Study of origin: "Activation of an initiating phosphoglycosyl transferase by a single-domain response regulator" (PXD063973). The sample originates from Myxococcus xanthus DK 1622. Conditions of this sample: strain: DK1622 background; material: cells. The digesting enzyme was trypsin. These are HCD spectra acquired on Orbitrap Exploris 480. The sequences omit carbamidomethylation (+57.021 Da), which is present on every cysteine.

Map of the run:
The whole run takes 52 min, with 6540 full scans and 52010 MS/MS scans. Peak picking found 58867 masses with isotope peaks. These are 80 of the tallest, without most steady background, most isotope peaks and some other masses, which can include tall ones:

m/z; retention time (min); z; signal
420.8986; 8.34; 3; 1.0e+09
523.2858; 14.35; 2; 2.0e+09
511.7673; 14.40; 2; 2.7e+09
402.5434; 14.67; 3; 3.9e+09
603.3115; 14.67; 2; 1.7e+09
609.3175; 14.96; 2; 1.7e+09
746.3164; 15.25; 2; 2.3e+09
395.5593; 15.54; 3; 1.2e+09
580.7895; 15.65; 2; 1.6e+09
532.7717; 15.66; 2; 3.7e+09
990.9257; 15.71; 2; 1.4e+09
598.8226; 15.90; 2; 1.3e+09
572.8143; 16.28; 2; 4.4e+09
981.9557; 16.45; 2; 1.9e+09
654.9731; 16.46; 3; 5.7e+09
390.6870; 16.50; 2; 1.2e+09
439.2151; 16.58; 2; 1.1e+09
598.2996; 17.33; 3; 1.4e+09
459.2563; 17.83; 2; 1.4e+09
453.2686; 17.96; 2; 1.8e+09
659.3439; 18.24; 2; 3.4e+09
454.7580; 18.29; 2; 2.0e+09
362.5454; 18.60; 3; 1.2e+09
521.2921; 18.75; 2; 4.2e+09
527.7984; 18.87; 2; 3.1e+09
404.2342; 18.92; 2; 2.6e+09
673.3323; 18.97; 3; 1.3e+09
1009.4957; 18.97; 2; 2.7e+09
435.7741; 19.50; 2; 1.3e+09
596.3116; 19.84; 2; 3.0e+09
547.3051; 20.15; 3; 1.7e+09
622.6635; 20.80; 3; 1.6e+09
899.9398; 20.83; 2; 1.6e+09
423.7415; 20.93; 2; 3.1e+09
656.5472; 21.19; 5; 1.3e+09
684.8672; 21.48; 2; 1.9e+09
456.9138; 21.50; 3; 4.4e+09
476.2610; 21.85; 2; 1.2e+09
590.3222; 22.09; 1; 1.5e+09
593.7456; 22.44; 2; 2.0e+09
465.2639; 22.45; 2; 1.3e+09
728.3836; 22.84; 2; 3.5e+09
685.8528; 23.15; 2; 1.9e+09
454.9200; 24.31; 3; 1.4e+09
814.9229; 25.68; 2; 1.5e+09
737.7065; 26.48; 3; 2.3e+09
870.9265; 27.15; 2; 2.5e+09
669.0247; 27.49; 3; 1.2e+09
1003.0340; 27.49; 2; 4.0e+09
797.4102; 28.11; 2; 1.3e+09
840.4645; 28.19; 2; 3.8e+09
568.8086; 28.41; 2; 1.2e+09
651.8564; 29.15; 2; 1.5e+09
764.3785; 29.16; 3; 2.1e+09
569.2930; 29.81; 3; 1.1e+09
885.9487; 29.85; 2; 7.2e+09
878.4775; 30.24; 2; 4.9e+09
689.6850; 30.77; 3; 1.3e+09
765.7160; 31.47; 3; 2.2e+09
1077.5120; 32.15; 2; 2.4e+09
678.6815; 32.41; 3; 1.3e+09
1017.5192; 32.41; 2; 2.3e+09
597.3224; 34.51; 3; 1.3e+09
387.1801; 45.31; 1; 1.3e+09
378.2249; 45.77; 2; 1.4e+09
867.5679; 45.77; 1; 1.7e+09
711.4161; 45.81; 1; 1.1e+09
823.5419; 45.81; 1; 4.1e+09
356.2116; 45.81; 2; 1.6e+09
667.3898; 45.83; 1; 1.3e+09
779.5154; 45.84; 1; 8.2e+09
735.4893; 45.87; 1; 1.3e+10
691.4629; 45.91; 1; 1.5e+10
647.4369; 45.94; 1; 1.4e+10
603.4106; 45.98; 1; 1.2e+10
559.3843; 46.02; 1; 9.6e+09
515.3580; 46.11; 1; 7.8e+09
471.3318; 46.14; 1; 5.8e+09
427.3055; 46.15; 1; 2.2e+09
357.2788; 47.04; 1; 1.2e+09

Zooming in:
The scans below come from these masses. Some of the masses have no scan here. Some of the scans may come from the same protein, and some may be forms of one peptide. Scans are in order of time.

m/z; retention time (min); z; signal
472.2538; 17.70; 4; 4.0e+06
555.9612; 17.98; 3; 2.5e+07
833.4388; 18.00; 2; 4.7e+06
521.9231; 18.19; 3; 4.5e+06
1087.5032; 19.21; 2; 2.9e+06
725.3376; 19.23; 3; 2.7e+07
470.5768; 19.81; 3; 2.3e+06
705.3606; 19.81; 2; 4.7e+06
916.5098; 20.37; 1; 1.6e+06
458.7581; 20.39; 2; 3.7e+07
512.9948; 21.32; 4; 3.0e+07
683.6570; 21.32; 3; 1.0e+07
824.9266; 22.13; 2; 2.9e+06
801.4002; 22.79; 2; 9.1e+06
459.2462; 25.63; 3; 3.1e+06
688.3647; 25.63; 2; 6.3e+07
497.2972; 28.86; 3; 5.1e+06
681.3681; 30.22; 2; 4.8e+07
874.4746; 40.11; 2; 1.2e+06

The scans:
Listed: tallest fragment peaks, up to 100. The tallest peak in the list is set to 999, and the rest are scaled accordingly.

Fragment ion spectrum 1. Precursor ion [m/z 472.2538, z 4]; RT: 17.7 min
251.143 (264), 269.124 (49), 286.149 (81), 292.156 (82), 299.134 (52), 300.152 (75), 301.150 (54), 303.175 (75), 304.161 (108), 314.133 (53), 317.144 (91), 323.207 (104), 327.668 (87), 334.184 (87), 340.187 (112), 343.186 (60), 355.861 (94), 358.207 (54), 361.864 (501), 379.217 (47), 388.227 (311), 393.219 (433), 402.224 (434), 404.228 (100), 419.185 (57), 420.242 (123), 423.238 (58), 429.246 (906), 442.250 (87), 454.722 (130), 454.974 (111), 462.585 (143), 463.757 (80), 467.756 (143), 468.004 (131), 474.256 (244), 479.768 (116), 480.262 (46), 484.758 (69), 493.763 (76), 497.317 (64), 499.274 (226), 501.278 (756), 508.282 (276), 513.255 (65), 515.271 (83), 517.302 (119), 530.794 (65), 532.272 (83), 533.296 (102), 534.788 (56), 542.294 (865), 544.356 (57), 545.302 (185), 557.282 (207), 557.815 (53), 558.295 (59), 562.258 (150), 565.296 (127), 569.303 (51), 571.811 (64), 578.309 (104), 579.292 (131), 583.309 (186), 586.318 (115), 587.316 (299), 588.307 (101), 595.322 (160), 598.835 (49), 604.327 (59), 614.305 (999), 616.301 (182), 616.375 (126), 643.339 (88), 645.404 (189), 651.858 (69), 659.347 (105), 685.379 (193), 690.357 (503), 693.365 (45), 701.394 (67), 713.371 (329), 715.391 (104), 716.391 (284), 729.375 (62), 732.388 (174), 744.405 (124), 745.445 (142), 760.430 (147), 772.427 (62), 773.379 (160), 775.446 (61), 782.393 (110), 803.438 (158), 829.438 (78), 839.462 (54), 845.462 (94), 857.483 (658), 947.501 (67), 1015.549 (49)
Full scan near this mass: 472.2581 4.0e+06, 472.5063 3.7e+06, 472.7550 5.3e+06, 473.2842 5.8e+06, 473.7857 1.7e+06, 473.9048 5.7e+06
Possible identities:
* RWVDGVSAGTPDTGALRK 99%
From: Peptidase, U32 family (MXAN_5839, Q1D047)
Interpreted peaks: b5 614.31; y8²⁺ 429.25; y8 857.48; b6 713.37; y12²⁺ 587.32; y10²⁺ 508.28; y10-H2O²⁺ 499.27; b4 557.28; a6 685.38; y6 645.40; y7 760.43; y8-H2O²⁺ 420.24; y9²⁺ 479.77; b7-H2O 782.39; y6²⁺ 323.21; y12-H2O²⁺ 578.31; internal SAGT 317.14; b3 442.25; y16³⁺ 515.27; b2 343.19; y5 544.36; y11-H2O²⁺ 534.79; internal TPD 314.13; y10 1015.55

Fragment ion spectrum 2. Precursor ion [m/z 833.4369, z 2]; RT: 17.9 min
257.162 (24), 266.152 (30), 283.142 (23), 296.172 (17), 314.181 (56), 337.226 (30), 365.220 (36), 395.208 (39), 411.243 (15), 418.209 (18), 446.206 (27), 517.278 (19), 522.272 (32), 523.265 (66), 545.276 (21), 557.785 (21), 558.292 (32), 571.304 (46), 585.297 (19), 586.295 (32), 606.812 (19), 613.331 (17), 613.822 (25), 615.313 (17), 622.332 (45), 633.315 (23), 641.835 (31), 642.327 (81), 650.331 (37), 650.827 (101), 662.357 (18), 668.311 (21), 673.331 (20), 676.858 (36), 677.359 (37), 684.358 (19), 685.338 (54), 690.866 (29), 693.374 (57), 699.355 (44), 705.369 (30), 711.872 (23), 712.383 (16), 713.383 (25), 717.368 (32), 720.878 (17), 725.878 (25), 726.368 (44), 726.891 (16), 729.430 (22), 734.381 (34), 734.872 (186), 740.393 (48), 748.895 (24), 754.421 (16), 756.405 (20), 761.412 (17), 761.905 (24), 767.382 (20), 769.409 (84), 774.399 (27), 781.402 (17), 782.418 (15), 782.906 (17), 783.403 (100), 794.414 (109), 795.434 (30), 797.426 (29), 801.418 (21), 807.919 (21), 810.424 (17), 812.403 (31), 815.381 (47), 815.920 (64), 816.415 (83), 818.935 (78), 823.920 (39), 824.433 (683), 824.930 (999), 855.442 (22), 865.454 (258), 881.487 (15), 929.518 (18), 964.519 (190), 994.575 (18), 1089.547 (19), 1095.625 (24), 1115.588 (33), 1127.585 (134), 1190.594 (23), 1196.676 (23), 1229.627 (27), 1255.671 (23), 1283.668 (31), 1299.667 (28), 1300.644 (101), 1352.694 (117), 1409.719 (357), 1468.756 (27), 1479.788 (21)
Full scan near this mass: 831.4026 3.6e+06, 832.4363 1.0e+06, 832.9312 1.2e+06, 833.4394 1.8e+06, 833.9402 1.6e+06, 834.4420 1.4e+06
Possible identities:
* QKGPQYVATAVQGYR 99%
From: Peptidase, U32 family (MXAN_5839, Q1D047)
Interpreted peaks: parent-NH3²⁺ 824.93; parent-H2O²⁺ 824.43; y13 1409.72; y8 865.45; y9 964.52; y10 1127.59; y12 1352.69; y7 794.41; b7-H2O 783.40; y14²⁺ 769.41; y4 523.27; y6 693.37; b3 314.18; b6-NH3 685.34; y5 622.33; y3 395.21; y12²⁺ 13C 677.36; y12²⁺ 676.86; b5-NH3 522.27; y13²⁺ 705.37; internal GPQY 446.21; b2 257.16; internal GPQ 283.14; b8-NH3 855.44; b7 801.42; b6-H2O 684.36; b3-H2O 296.17

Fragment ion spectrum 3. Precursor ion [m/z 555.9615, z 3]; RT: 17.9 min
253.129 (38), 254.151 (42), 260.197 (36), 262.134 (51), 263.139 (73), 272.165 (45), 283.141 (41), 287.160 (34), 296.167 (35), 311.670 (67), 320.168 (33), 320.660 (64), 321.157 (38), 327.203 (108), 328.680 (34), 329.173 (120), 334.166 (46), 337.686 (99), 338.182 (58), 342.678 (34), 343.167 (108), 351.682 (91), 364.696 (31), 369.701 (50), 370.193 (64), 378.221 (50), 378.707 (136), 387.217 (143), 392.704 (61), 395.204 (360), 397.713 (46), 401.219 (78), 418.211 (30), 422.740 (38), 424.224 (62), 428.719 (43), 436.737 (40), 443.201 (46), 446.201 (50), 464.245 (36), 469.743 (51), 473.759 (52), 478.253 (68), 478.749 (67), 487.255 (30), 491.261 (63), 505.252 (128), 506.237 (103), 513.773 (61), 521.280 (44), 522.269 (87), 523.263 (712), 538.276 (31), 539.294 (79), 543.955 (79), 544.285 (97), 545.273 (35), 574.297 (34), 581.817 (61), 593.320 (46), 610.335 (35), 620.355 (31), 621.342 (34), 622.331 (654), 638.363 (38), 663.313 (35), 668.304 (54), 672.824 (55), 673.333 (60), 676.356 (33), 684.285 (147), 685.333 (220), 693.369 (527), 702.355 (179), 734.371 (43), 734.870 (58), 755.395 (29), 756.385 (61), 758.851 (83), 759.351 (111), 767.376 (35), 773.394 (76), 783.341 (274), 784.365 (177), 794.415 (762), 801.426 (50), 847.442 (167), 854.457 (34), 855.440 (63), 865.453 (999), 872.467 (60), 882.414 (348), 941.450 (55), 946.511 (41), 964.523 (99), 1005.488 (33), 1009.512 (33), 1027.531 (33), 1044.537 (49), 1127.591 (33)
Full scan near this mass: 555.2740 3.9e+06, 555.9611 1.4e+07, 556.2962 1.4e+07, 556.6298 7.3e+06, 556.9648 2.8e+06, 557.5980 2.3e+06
The same neutral mass as scan 2, in a different charge state and at about the same time. Recurring here: scan 2's y3, y4, y5, y6, y7, y8, y9 and y10.
Possible identities:
* QKGPQYVATAVQGYR 99%
From: Peptidase, U32 family (MXAN_5839, Q1D047)
Interpreted peaks: y8 865.45; y7 794.42; y4 523.26; y5 622.33; y6 693.37; y3 395.20; b6-NH3 685.33; b6 702.36; y8-H2O 847.44; y4-H2O 505.25; b6-NH3²⁺ 343.17; y4-NH3 506.24; y9 964.52; b6²⁺ 351.68; b5-NH3 522.27; b5 539.29; b7²⁺ 401.22; internal YV 263.14; b9-H2O²⁺ 478.25; b9-NH3²⁺ 478.75; y5²⁺ 311.67; b8-NH3 855.44; y8-H2O²⁺ 424.22; b10-H2O²⁺ 513.77; b7-NH3²⁺ 392.70; b8 872.47; y2 338.18; y9-H2O²⁺ 473.76; y4²⁺ 262.13; b7 801.43; internal GPQY 446.20; b10 1044.54; y7²⁺ 397.71; b5-H2O 521.28; y9-H2O 946.51; internal GPQ 283.14; b8²⁺ 436.74; y2-NH3 321.16; b6-H2O²⁺ 342.68; b8-H2O 854.46; y10 1127.59; b10-NH3 1027.53; b9²⁺ 487.26

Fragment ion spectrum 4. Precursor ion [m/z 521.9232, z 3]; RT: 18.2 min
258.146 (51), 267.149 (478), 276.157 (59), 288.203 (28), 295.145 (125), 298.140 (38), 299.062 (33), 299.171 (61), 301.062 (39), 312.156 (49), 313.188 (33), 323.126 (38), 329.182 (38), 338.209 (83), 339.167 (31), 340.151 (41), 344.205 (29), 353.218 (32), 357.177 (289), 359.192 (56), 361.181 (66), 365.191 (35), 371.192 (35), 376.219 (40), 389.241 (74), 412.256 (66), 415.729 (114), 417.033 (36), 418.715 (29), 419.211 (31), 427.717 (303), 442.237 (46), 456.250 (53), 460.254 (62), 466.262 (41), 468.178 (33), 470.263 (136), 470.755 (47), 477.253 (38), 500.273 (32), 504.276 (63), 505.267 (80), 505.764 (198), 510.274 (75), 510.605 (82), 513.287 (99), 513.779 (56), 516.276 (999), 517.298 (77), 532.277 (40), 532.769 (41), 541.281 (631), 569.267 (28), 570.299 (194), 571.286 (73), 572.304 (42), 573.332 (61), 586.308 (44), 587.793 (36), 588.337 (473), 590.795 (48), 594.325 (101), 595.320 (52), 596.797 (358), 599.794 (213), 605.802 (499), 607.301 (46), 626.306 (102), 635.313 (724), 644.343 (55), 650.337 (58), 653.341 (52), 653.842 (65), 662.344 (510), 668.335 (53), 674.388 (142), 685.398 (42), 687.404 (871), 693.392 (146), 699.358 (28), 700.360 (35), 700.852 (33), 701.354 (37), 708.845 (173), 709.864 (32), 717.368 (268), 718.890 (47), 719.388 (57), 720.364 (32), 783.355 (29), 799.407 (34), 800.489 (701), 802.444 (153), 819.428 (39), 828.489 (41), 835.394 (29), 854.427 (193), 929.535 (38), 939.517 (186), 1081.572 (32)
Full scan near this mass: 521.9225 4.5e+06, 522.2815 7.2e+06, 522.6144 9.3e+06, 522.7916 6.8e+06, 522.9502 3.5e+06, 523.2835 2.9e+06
Possible identities:
* FFAGSDHQTLVEGR 99%
From: Peptidase, U32 family (MXAN_5839, Q1D047)
Interpreted peaks: y12²⁺ 635.31; a2 267.15; y11²⁺ 599.79; y8 939.52; y13²⁺ 708.85; y7 802.44; y6 674.39; y8²⁺ 470.26; b2 295.15; y12-H2O²⁺ 626.31; y10²⁺ 571.29; y3 361.18; y4 460.25; y5 573.33; y11-H2O²⁺ 590.80; y4-H2O 442.24; y6-NH3²⁺ 329.18

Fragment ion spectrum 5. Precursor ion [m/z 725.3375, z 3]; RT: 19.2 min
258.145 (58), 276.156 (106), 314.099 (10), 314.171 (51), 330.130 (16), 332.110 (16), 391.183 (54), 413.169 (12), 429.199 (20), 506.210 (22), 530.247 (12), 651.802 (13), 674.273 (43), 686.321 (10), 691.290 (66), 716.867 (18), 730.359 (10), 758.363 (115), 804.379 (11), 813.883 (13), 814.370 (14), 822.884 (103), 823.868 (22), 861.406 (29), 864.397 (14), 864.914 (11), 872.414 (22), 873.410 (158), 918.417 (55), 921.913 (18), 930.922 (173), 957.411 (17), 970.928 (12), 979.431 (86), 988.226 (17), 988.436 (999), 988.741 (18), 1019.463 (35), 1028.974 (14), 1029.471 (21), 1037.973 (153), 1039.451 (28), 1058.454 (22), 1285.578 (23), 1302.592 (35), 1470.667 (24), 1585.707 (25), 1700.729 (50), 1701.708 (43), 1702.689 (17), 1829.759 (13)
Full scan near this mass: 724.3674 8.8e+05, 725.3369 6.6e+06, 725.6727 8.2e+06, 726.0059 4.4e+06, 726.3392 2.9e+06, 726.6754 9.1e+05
Possible identities:
* VVDDTEGRPWTGGLGQDDEK 99%
From: Peptidase, U32 family (MXAN_5839, Q1D047)
Interpreted peaks: y18²⁺ 988.44; y17²⁺ 930.92; y16²⁺ 873.41; y19²⁺ 1037.97; y14²⁺ 758.36; y2 276.16; y15²⁺ 822.88; y18-H2O²⁺ 979.43; y6 691.29; y2-H2O 258.15; y9 918.42; y3 391.18; b3 314.17; y10 1019.46; y12 1302.59; y12-NH3 1285.58; b8 872.41; y4 506.21; y19-H2O²⁺ 13C 1029.47; b4 429.20; y17-H2O²⁺ 921.91; internal DDT 332.11; internal VDD 330.13; y19-H2O²⁺ 1028.97; y15-NH3²⁺ 814.37; y16-H2O²⁺ 864.40; y12²⁺ 651.80; y15-H2O²⁺ 813.88; b5 530.25; y7 804.38; internal DDT-H2O 314.10

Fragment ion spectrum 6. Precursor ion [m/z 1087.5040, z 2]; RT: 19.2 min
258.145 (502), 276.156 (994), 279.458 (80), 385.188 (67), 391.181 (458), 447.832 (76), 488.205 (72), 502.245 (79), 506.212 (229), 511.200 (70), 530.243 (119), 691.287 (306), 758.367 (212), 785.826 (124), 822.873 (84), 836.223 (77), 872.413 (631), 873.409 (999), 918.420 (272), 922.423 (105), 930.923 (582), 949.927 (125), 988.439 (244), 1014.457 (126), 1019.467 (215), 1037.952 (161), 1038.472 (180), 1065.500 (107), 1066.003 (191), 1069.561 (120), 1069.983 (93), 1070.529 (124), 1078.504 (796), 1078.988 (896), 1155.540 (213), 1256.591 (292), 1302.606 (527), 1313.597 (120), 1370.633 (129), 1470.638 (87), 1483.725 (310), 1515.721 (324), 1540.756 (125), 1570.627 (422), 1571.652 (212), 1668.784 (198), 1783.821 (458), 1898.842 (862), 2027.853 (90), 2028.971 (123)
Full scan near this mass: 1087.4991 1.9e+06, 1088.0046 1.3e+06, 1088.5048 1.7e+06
Same neutral mass as scan 5, at another charge and at about the same time. Shared peaks include scan 5's y10, y12, y14²⁺, y15²⁺, y16²⁺, y17²⁺, y18²⁺ and y19²⁺.
Possible identities:
* VVDDTEGRPWTGGLGQDDEK 99%
From: Peptidase, U32 family (MXAN_5839, Q1D047)
Interpreted peaks: y16²⁺ 873.41; y2 276.16; parent-NH3²⁺ 1078.99; b18 1898.84; parent-H2O²⁺ 1078.50; b8 872.41; y17²⁺ 930.92; y12 1302.61; y2-H2O 258.15; y3 391.18; b17 1783.82; y14 1515.72; b14 1483.73; y6 691.29; b11 1256.59; y9 918.42; y18²⁺ 988.44; y4 506.21; y10 1019.47; b10 1155.54; y14²⁺ 758.37; b16 1668.78; y19²⁺ 1037.95; b13 1370.63; b19²⁺ 1014.46; b18²⁺ 949.93; b15 1540.76; b12 1313.60; b5 530.24; y17-NH3²⁺ 922.42; y15²⁺ 822.87; y4-H2O 488.21; internal PWT 385.19

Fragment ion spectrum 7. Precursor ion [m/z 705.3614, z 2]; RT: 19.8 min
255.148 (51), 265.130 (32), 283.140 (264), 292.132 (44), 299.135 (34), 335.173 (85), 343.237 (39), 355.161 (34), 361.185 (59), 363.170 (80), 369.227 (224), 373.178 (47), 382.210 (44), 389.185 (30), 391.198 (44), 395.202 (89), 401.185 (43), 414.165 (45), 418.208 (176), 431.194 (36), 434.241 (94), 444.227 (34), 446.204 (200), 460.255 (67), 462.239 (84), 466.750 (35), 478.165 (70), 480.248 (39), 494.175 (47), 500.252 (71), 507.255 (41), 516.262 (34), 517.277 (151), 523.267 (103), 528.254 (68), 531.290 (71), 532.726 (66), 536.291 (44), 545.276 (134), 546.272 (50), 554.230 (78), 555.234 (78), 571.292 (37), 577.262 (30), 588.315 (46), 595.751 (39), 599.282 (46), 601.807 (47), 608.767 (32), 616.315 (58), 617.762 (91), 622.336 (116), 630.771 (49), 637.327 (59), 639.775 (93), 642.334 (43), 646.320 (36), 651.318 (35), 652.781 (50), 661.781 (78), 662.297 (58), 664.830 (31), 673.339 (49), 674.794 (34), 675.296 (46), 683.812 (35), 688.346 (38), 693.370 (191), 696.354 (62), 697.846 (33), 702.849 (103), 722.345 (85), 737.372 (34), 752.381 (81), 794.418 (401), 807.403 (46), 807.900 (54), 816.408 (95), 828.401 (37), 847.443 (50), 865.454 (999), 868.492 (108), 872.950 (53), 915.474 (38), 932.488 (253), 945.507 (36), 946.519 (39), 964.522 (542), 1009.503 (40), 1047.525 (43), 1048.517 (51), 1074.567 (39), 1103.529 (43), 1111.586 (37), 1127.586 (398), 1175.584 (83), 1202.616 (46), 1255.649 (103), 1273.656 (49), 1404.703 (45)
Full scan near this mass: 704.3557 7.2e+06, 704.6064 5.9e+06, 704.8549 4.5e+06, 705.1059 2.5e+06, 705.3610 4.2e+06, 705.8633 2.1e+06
Compared with scan 2, this peptide measures about 256.15 Da lighter. The peaks in common include that scan's y3, y4, y5, y6, y7, y8, y9 and y10. Shifted by that mass: that scan's b7 to 545.28 (b5 here).
Possible identities:
* GPQYVATAVQGYR 99%
From: Peptidase, U32 family (MXAN_5839, Q1D047)
Interpreted peaks: y8 865.45; y9 964.52; y7 794.42; y10 1127.59; b3 283.14; b4 446.20; y6 693.37; a4 418.21; a5 517.28; b5 545.28; y5 622.34; y11 1255.65; y4 523.27; y3 395.20; internal QYVA 462.24; b5-NH3 528.25; parent-H2O²⁺ 696.35; b6 616.32; a3 255.15; y8-H2O 847.44; b6-NH3 599.28; a6 588.32; internal QY 292.13; internal QYV 391.20; y9-H2O 946.52; b3-H2O 265.13; internal PQY 389.19
Probable second peptide in the scan: SM(ox)QDPIADM(ox)LTR/2 at m/z 705.32, with b4 478.17; y4 536.29; y5 651.32; y8 932.49

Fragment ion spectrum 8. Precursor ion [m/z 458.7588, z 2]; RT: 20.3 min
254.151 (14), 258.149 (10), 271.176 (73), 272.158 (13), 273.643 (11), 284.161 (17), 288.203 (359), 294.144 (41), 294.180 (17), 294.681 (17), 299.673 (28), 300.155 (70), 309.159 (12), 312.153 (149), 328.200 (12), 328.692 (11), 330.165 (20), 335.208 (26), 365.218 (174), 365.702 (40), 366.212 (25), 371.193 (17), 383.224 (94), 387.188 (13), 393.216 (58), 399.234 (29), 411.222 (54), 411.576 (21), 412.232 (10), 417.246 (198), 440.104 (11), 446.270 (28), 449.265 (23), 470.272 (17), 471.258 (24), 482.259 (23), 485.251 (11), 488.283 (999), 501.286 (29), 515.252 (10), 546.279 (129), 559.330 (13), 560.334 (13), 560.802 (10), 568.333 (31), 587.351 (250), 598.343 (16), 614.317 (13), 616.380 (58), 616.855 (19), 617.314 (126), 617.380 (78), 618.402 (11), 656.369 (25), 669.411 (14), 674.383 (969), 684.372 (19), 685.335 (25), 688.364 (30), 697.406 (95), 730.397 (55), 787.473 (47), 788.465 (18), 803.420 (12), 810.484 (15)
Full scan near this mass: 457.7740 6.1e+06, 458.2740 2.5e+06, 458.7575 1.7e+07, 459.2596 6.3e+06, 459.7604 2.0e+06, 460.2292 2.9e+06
Possible identities:
* ELSVAEIR 99%
From: Peptidase, U32 family (MXAN_5839, Q1D047)
Interpreted peaks: y4 488.28; y6 674.38; y2 288.20; y5 587.35; y3 417.25; b3-H2O 312.15; y2-NH3 271.18; internal VAE 300.16; b4-H2O 411.22; y7 787.47; y3-H2O 399.23; y6-H2O 656.37; y4-NH3 471.26; b5-H2O 482.26; b3 330.17; y4-H2O 470.27; y5²⁺ 294.18; internal SVAE 387.19; y6-H2O²⁺ 328.69

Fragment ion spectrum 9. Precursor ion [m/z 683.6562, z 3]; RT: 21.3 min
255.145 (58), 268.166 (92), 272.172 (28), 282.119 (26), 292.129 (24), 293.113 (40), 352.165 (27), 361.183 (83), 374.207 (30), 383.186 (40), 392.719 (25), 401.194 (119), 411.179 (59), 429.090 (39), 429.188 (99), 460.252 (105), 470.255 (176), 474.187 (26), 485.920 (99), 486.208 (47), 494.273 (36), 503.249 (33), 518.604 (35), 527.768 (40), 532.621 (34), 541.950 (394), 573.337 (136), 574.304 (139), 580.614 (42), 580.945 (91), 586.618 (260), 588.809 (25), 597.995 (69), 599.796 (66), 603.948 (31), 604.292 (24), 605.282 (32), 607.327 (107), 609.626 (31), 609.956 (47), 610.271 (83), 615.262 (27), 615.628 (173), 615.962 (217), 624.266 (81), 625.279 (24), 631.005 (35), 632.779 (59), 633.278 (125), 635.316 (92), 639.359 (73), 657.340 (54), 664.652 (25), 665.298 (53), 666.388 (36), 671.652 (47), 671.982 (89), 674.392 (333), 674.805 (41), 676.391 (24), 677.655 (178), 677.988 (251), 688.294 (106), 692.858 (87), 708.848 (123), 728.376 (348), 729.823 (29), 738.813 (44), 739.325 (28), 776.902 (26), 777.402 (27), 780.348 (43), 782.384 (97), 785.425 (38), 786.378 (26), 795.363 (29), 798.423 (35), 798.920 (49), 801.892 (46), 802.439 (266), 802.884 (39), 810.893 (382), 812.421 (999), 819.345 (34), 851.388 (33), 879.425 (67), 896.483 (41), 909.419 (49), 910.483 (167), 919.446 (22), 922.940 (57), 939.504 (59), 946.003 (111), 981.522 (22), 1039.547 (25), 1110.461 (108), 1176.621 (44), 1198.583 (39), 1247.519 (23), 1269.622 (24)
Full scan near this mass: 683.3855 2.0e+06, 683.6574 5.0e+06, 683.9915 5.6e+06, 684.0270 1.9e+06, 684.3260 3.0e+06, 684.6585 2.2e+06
Against scan 4, the neutral mass is about 485.20 Da heavier. The peaks in common include scan 4's y5, y6, y7, y8, y8²⁺, y11²⁺, y12²⁺ and y13²⁺. Shifted by that mass: that scan's b2 to 780.35 (b7 here).
Possible identities:
* GFSHGFFAGSDHQTLVEGR 99%
From: Peptidase, U32 family (MXAN_5839, Q1D047)
Interpreted peaks: y15²⁺ 810.89; y6 674.39; y7 802.44; y16³⁺ 586.62; parent-NH3³⁺ 677.99; y17³⁺ 13C 615.96; parent-H2O³⁺ 677.66; y8²⁺ 470.26; y17³⁺ 615.63; y5 573.34; b6 633.28; y13²⁺ 708.85; a4 401.19; b11 1110.46; b13²⁺ 688.29; y4 460.25; b4 429.19; y14²⁺ 782.38; y12²⁺ 635.32; y3 361.18; b12²⁺ 624.27; y16²⁺ 879.43; y11²⁺ 599.80; b4-H2O 411.18; y8 939.50; y17²⁺ 922.94; b17²⁺ 909.42; b5 486.21; y15-H2O²⁺ 801.89; b14²⁺ 738.81; b7 780.35; y9²⁺ 527.77; y11 1198.58; y7-NH3 785.43; b8 851.39; a6 605.28; b15²⁺ 795.36; b6-H2O 615.26; internal GFF 352.17; internal SHG 282.12; y18³⁺ 664.65; y7-H2O²⁺ 392.72; y12 1269.62; b3 292.13; b12 1247.52

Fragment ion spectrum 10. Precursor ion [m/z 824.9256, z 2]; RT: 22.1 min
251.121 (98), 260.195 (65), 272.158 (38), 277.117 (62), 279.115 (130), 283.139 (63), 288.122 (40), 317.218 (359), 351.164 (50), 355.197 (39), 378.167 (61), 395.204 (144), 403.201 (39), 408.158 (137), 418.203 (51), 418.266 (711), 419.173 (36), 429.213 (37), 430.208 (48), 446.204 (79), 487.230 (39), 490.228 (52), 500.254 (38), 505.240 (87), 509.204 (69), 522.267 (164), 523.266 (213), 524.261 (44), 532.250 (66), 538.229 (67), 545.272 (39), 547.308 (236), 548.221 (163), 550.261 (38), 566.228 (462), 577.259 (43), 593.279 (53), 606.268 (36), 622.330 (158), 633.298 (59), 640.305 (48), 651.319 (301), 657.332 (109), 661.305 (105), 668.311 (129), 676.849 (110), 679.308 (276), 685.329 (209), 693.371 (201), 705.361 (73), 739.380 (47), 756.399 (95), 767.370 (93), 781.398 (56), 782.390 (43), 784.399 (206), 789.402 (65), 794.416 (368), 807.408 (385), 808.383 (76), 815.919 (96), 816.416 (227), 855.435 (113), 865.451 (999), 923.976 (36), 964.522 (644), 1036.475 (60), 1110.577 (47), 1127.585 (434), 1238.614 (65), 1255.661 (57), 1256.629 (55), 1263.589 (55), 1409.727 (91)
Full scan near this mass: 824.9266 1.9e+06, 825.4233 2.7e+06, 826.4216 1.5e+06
Compared with scan 2, this peptide measures about 17.02 Da lighter. The peaks in common include that scan's y6, y7, y8, y9, y10, y12²⁺, y13 and y13²⁺. Shifted by that mass: that scan's b7 to 784.40.
Possible identities:
* (pyro)-QKGPQYVATAVQGYR 99%
From: Peptidase, U32 family (MXAN_5839, Q1D047)
Interpreted peaks: y8 865.45; y9 964.52; y10 1127.59; y7 794.42; parent-NH3²⁺ 816.42; y4 523.27; b6 685.33; b7 784.40; y6 693.37; b5 522.27; y5 622.33; y3 395.20; b6-NH3 668.31; b8 855.44; y12²⁺ 676.85; a6 657.33; parent-H2O²⁺ 815.92; b7-NH3 767.37; y13 1409.73; b5-NH3 505.24; internal GPQY 446.20; y13²⁺ 705.36; y11-NH3 1238.61; internal GPQ 283.14

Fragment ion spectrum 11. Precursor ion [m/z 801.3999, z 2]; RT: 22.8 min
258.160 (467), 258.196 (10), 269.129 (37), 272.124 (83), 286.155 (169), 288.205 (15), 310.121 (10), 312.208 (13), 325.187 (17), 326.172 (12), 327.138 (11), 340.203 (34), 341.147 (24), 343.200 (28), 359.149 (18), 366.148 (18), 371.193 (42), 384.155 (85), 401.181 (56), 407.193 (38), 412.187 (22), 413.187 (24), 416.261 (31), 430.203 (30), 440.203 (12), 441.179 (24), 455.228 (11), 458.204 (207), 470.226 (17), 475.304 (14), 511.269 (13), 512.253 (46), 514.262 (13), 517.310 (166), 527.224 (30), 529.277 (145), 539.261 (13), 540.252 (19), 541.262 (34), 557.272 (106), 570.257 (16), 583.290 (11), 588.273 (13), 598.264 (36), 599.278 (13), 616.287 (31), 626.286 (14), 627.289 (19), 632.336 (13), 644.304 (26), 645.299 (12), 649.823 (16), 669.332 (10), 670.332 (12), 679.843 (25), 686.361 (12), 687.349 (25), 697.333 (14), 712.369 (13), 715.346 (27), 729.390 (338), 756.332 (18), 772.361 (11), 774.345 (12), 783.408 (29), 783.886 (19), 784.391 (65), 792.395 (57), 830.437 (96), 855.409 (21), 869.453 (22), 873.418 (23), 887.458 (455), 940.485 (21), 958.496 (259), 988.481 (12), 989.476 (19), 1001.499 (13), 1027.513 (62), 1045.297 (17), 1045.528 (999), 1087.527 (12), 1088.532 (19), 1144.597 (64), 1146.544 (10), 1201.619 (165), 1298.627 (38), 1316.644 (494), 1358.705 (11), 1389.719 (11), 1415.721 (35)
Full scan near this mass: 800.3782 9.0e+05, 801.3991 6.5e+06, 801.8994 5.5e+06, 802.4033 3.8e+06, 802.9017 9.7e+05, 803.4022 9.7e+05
Possible identities:
* WVDGVSAGTPDTGALR 99%
From: Peptidase, U32 family (MXAN_5839, Q1D047)
Interpreted peaks: y11 1045.53; y14 1316.64; a2 258.16; y9 887.46; y7 729.39; y10 958.50; b4 458.20; b2 286.16; y5 517.31; y13 1201.62; a5 529.28; b5 557.27; y8 830.44; internal VDG 272.12; y12 1144.60; y11-H2O 1027.51; parent-H2O²⁺ 792.40; b3 401.18; internal VDGV 371.19; y14-H2O 1298.63; y15 1415.72; y4 416.26; internal TGAL 343.20; b7 715.35; b6 644.30; a7 687.35; b9 873.42; y9-H2O 869.45; y10-H2O 940.49; y14-H2O²⁺ 649.82; y2 288.21; b7-H2O 697.33; y11-H2O²⁺ 514.26; b5-H2O 539.26; y7-NH3 712.37; y6 632.34; b8 772.36

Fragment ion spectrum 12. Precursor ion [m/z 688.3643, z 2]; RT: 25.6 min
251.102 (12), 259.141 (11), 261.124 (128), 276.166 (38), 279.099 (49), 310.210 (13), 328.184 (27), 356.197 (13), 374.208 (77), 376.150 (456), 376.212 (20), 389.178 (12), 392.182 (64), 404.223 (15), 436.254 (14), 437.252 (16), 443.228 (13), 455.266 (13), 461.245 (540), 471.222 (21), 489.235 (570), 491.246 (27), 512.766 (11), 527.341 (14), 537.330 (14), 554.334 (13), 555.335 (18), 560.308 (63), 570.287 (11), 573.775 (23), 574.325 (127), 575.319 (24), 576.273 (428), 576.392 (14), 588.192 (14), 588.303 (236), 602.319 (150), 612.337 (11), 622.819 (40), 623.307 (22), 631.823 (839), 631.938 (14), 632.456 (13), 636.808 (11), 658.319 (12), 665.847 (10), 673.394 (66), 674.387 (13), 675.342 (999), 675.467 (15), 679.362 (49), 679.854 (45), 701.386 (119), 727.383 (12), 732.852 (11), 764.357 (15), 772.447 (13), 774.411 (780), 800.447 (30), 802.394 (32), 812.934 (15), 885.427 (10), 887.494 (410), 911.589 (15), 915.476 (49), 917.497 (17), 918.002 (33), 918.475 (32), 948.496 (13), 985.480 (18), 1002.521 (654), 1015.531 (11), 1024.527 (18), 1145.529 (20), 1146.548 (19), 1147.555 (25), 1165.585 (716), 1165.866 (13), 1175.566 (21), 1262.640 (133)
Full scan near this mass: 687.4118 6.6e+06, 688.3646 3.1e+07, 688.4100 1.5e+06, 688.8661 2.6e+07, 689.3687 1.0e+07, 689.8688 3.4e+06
Possible identities:
* LPYDLVVDGQTR 99%
From: Peptidase, U32 family (MXAN_5839, Q1D047)
Interpreted peaks: y6 675.34; y11²⁺ 631.82; y7 774.41; y10 1165.59; y9 1002.52; b4 489.24; y4 461.25; internal PYD 376.15; y5 576.27; y8 887.49; internal PYDLV 588.30; b5 602.32; y11 1262.64; internal PY 261.12; a5 574.33; b6 701.39; b3 374.21; a6 673.39; internal YDL 392.18; internal YD 279.10; parent-H2O²⁺ 679.36; b8 915.48; parent-NH3²⁺ 679.85; y11-H2O²⁺ 622.82; y2 276.17; internal DLV 328.18; y11-NH3²⁺ 623.31; b4-H2O 471.22; y3 404.22; b3-H2O 356.20; y6-NH3 658.32; internal YD-CO 251.10; y2-NH3 259.14

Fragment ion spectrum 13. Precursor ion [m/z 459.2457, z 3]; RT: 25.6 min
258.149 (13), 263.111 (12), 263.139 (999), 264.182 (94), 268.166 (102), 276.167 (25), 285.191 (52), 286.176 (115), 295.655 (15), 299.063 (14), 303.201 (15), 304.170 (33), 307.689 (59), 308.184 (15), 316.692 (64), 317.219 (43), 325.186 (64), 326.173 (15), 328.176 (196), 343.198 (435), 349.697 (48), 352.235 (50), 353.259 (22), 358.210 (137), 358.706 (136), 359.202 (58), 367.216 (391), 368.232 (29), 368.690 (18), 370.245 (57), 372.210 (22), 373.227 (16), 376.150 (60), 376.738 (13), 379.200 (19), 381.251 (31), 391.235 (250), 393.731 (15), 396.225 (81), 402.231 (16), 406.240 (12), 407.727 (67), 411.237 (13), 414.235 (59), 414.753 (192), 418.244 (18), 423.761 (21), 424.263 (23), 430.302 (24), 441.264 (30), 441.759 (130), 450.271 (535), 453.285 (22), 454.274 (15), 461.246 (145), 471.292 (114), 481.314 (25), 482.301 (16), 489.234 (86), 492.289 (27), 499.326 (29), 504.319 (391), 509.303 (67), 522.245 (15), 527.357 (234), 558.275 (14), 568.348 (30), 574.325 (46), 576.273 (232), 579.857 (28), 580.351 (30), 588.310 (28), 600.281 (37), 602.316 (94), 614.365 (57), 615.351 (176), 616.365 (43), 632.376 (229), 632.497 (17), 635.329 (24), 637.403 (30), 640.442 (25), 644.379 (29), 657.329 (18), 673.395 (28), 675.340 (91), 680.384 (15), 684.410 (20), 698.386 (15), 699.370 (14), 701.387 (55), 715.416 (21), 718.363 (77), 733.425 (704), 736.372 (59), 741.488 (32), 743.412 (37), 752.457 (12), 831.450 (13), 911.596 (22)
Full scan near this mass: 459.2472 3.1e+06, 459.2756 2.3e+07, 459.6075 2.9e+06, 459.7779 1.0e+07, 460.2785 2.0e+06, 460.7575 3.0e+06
The same neutral mass as scan 12, at another charge and at about the same time. Shared peaks include that scan's b4, b5, b6, y2, y4, y5 and y6.
Possible identities:
* LPYDLVVDGQTR 90%
From: Peptidase, U32 family (MXAN_5839, Q1D047)
Interpreted peaks: y5 576.27; y4 461.25; b5 602.32; y6 675.34; b4 489.23; b6 701.39; a5 574.33; a6 673.40; y2 276.17; y7-NH3²⁺ 379.20; y6-H2O 657.33
Probable second peptide in the scan: AQQHGITIPLGLK/3 at m/z 459.27, with y3 317.22; y4 430.30; b5 522.25; y5 527.36; b6 635.33; y6 640.44; b7 736.37; y7 741.49; y9 911.60

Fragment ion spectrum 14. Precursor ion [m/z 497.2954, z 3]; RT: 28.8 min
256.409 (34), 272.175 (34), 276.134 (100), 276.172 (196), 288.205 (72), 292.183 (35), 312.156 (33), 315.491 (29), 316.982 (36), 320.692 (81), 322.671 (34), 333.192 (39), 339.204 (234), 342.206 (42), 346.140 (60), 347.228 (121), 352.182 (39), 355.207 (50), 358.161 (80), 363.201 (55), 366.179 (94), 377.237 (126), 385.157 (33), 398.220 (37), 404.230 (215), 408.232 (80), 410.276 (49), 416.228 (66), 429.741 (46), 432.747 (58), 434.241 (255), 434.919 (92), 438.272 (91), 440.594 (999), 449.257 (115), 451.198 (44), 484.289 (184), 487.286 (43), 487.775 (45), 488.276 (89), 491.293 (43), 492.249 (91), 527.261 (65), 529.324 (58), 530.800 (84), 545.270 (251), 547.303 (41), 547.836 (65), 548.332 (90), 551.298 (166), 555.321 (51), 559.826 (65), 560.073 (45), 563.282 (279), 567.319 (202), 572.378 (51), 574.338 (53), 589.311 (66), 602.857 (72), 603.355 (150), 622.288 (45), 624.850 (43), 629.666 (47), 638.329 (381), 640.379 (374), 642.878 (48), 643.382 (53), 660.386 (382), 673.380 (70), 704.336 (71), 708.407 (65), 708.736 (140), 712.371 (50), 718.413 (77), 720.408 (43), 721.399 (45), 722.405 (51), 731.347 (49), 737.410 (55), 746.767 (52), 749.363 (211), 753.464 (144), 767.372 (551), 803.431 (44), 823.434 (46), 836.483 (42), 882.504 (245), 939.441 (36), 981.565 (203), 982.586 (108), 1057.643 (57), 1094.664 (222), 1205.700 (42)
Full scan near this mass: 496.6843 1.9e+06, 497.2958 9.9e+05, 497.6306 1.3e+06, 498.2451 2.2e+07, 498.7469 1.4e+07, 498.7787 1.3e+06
Possible identities:
* AVPQLVEIGVHSLK 99%
From: Peptidase, U32 family (MXAN_5839, Q1D047)
Interpreted peaks: y12³⁺ 440.59; y12²⁺ 660.39; y6 640.38; y8 882.50; internal PQL 339.20; y10 1094.66; y9 981.57; internal PQLVE 567.32; y4 484.29; y11-NH3²⁺ 603.36; y7 753.46; y7²⁺ 377.24; y3 347.23; internal VPQL 438.27; y6²⁺ 320.69; y11-H2O²⁺ 602.86; y10²⁺ 547.84; y8-H2O²⁺ 432.75; b7 737.41; y9²⁺ 491.29; y11-NH3 1205.70; internal LVE 342.21; y5²⁺ 292.18

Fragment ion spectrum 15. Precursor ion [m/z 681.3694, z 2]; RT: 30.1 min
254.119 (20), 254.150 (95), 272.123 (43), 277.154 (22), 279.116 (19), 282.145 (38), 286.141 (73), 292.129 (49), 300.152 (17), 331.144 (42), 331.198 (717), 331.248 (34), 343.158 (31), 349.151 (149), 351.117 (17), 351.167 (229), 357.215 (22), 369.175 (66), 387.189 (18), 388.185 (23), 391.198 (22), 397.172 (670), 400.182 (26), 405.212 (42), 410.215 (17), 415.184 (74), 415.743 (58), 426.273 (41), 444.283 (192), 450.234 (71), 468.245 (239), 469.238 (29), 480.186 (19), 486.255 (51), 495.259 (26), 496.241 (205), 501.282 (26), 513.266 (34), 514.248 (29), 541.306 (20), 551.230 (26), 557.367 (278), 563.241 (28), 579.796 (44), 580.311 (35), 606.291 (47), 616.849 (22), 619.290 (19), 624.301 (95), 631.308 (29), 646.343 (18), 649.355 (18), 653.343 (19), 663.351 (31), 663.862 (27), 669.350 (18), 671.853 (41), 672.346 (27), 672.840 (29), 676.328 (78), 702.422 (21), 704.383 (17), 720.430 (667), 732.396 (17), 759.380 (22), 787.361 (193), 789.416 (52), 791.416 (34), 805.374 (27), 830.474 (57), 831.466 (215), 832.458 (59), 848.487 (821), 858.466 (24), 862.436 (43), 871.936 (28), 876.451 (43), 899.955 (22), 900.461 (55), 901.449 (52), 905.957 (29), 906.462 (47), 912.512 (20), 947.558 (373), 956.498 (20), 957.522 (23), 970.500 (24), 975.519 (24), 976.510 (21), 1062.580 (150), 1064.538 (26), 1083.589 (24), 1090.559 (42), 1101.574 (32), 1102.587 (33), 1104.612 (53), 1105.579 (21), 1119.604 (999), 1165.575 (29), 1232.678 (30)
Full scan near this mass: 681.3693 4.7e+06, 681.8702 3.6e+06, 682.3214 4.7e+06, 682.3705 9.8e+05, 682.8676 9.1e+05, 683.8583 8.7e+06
Possible identities:
* ELGDVQYLLSPK 99%
From: Peptidase, U32 family (MXAN_5839, Q1D047)
Interpreted peaks: y10 1119.60; y7 848.49; y3 331.20; b4-H2O 397.17; y6 720.43; y8 947.56; y5 557.37; y7-NH3 831.47; b5-H2O 496.24; b7-H2O 787.36; y4 444.28; y9 1062.58; b6-H2O 624.30; b4 415.18; internal LGD 286.14; y7-H2O²⁺ 415.74; y7-H2O 830.47; a5 486.26; internal QY 292.13; internal GDV 272.12; internal QYL 405.21; y4-H2O 426.27; b3-H2O 282.15; y10-NH3 1102.59; y11 1232.68; b5 514.25; b7 805.37; internal GDVQ 400.18; internal VQY 391.20; internal YL 277.15; y11²⁺ 616.85; y6-H2O 702.42; a4 387.19; b3 300.15

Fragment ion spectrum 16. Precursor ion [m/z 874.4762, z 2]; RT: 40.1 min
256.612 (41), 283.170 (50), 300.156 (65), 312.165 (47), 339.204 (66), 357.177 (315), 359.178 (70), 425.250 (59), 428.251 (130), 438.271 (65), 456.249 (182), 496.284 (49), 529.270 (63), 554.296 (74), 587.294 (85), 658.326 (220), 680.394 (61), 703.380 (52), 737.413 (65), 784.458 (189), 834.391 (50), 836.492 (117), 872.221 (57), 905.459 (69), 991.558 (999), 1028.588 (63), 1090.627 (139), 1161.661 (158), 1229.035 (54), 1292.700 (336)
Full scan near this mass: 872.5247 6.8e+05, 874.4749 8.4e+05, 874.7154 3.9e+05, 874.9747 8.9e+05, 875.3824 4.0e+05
Possible identities:
* DLAGVMAVPQLVEIGVH 99%
From: Peptidase, U32 family (MXAN_5839, Q1D047)
Interpreted peaks: y9 991.56; y12 1292.70; b4 357.18; b7 658.33; b5 456.25; y11 1161.66; y10 1090.63; a5 428.25; b6 587.29; y5 554.30; internal AGVM 359.18; internal PQL 339.20; internal VPQL 438.27; b3 300.16; y4 425.25; y9²⁺ 496.28; y3 312.17

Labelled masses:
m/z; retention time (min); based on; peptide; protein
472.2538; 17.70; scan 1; RWVDGVSAGTPDTGALRK; Peptidase, U32 family (Q1D047)
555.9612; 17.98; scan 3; QKGPQYVATAVQGYR; Peptidase, U32 family (Q1D047)
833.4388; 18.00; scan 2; QKGPQYVATAVQGYR; Peptidase, U32 family (Q1D047)
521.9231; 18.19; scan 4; FFAGSDHQTLVEGR; Peptidase, U32 family (Q1D047)
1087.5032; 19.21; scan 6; VVDDTEGRPWTGGLGQDDEK; Peptidase, U32 family (Q1D047)
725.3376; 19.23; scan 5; VVDDTEGRPWTGGLGQDDEK; Peptidase, U32 family (Q1D047)
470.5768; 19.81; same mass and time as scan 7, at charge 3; GPQYVATAVQGYR; Peptidase, U32 family (Q1D047)
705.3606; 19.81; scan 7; GPQYVATAVQGYR; Peptidase, U32 family (Q1D047)
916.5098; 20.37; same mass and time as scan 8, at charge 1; ELSVAEIR; Peptidase, U32 family (Q1D047)
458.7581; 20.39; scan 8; ELSVAEIR; Peptidase, U32 family (Q1D047)
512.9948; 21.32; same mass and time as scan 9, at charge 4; GFSHGFFAGSDHQTLVEGR; Peptidase, U32 family (Q1D047)
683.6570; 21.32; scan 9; GFSHGFFAGSDHQTLVEGR; Peptidase, U32 family (Q1D047)
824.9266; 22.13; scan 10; (pyro)-QKGPQYVATAVQGYR; Peptidase, U32 family (Q1D047)
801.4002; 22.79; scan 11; WVDGVSAGTPDTGALR; Peptidase, U32 family (Q1D047)
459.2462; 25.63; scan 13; LPYDLVVDGQTR; Peptidase, U32 family (Q1D047)
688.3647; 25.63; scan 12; LPYDLVVDGQTR; Peptidase, U32 family (Q1D047)
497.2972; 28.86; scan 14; AVPQLVEIGVHSLK; Peptidase, U32 family (Q1D047)
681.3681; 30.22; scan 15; ELGDVQYLLSPK; Peptidase, U32 family (Q1D047)
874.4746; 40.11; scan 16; DLAGVMAVPQLVEIGVH; Peptidase, U32 family (Q1D047)

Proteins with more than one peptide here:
- Scans 1, 2, 3, 4, 5, 6, 7, 8, 9, 10, 11, 12, 13, 14, 15 and 16: 12 peptides of Peptidase, U32 family (MXAN_5839, Q1D047). These scans cover residues 146-153, 201-244, 249-281, 293-311 and 333-352 of its 878 residues.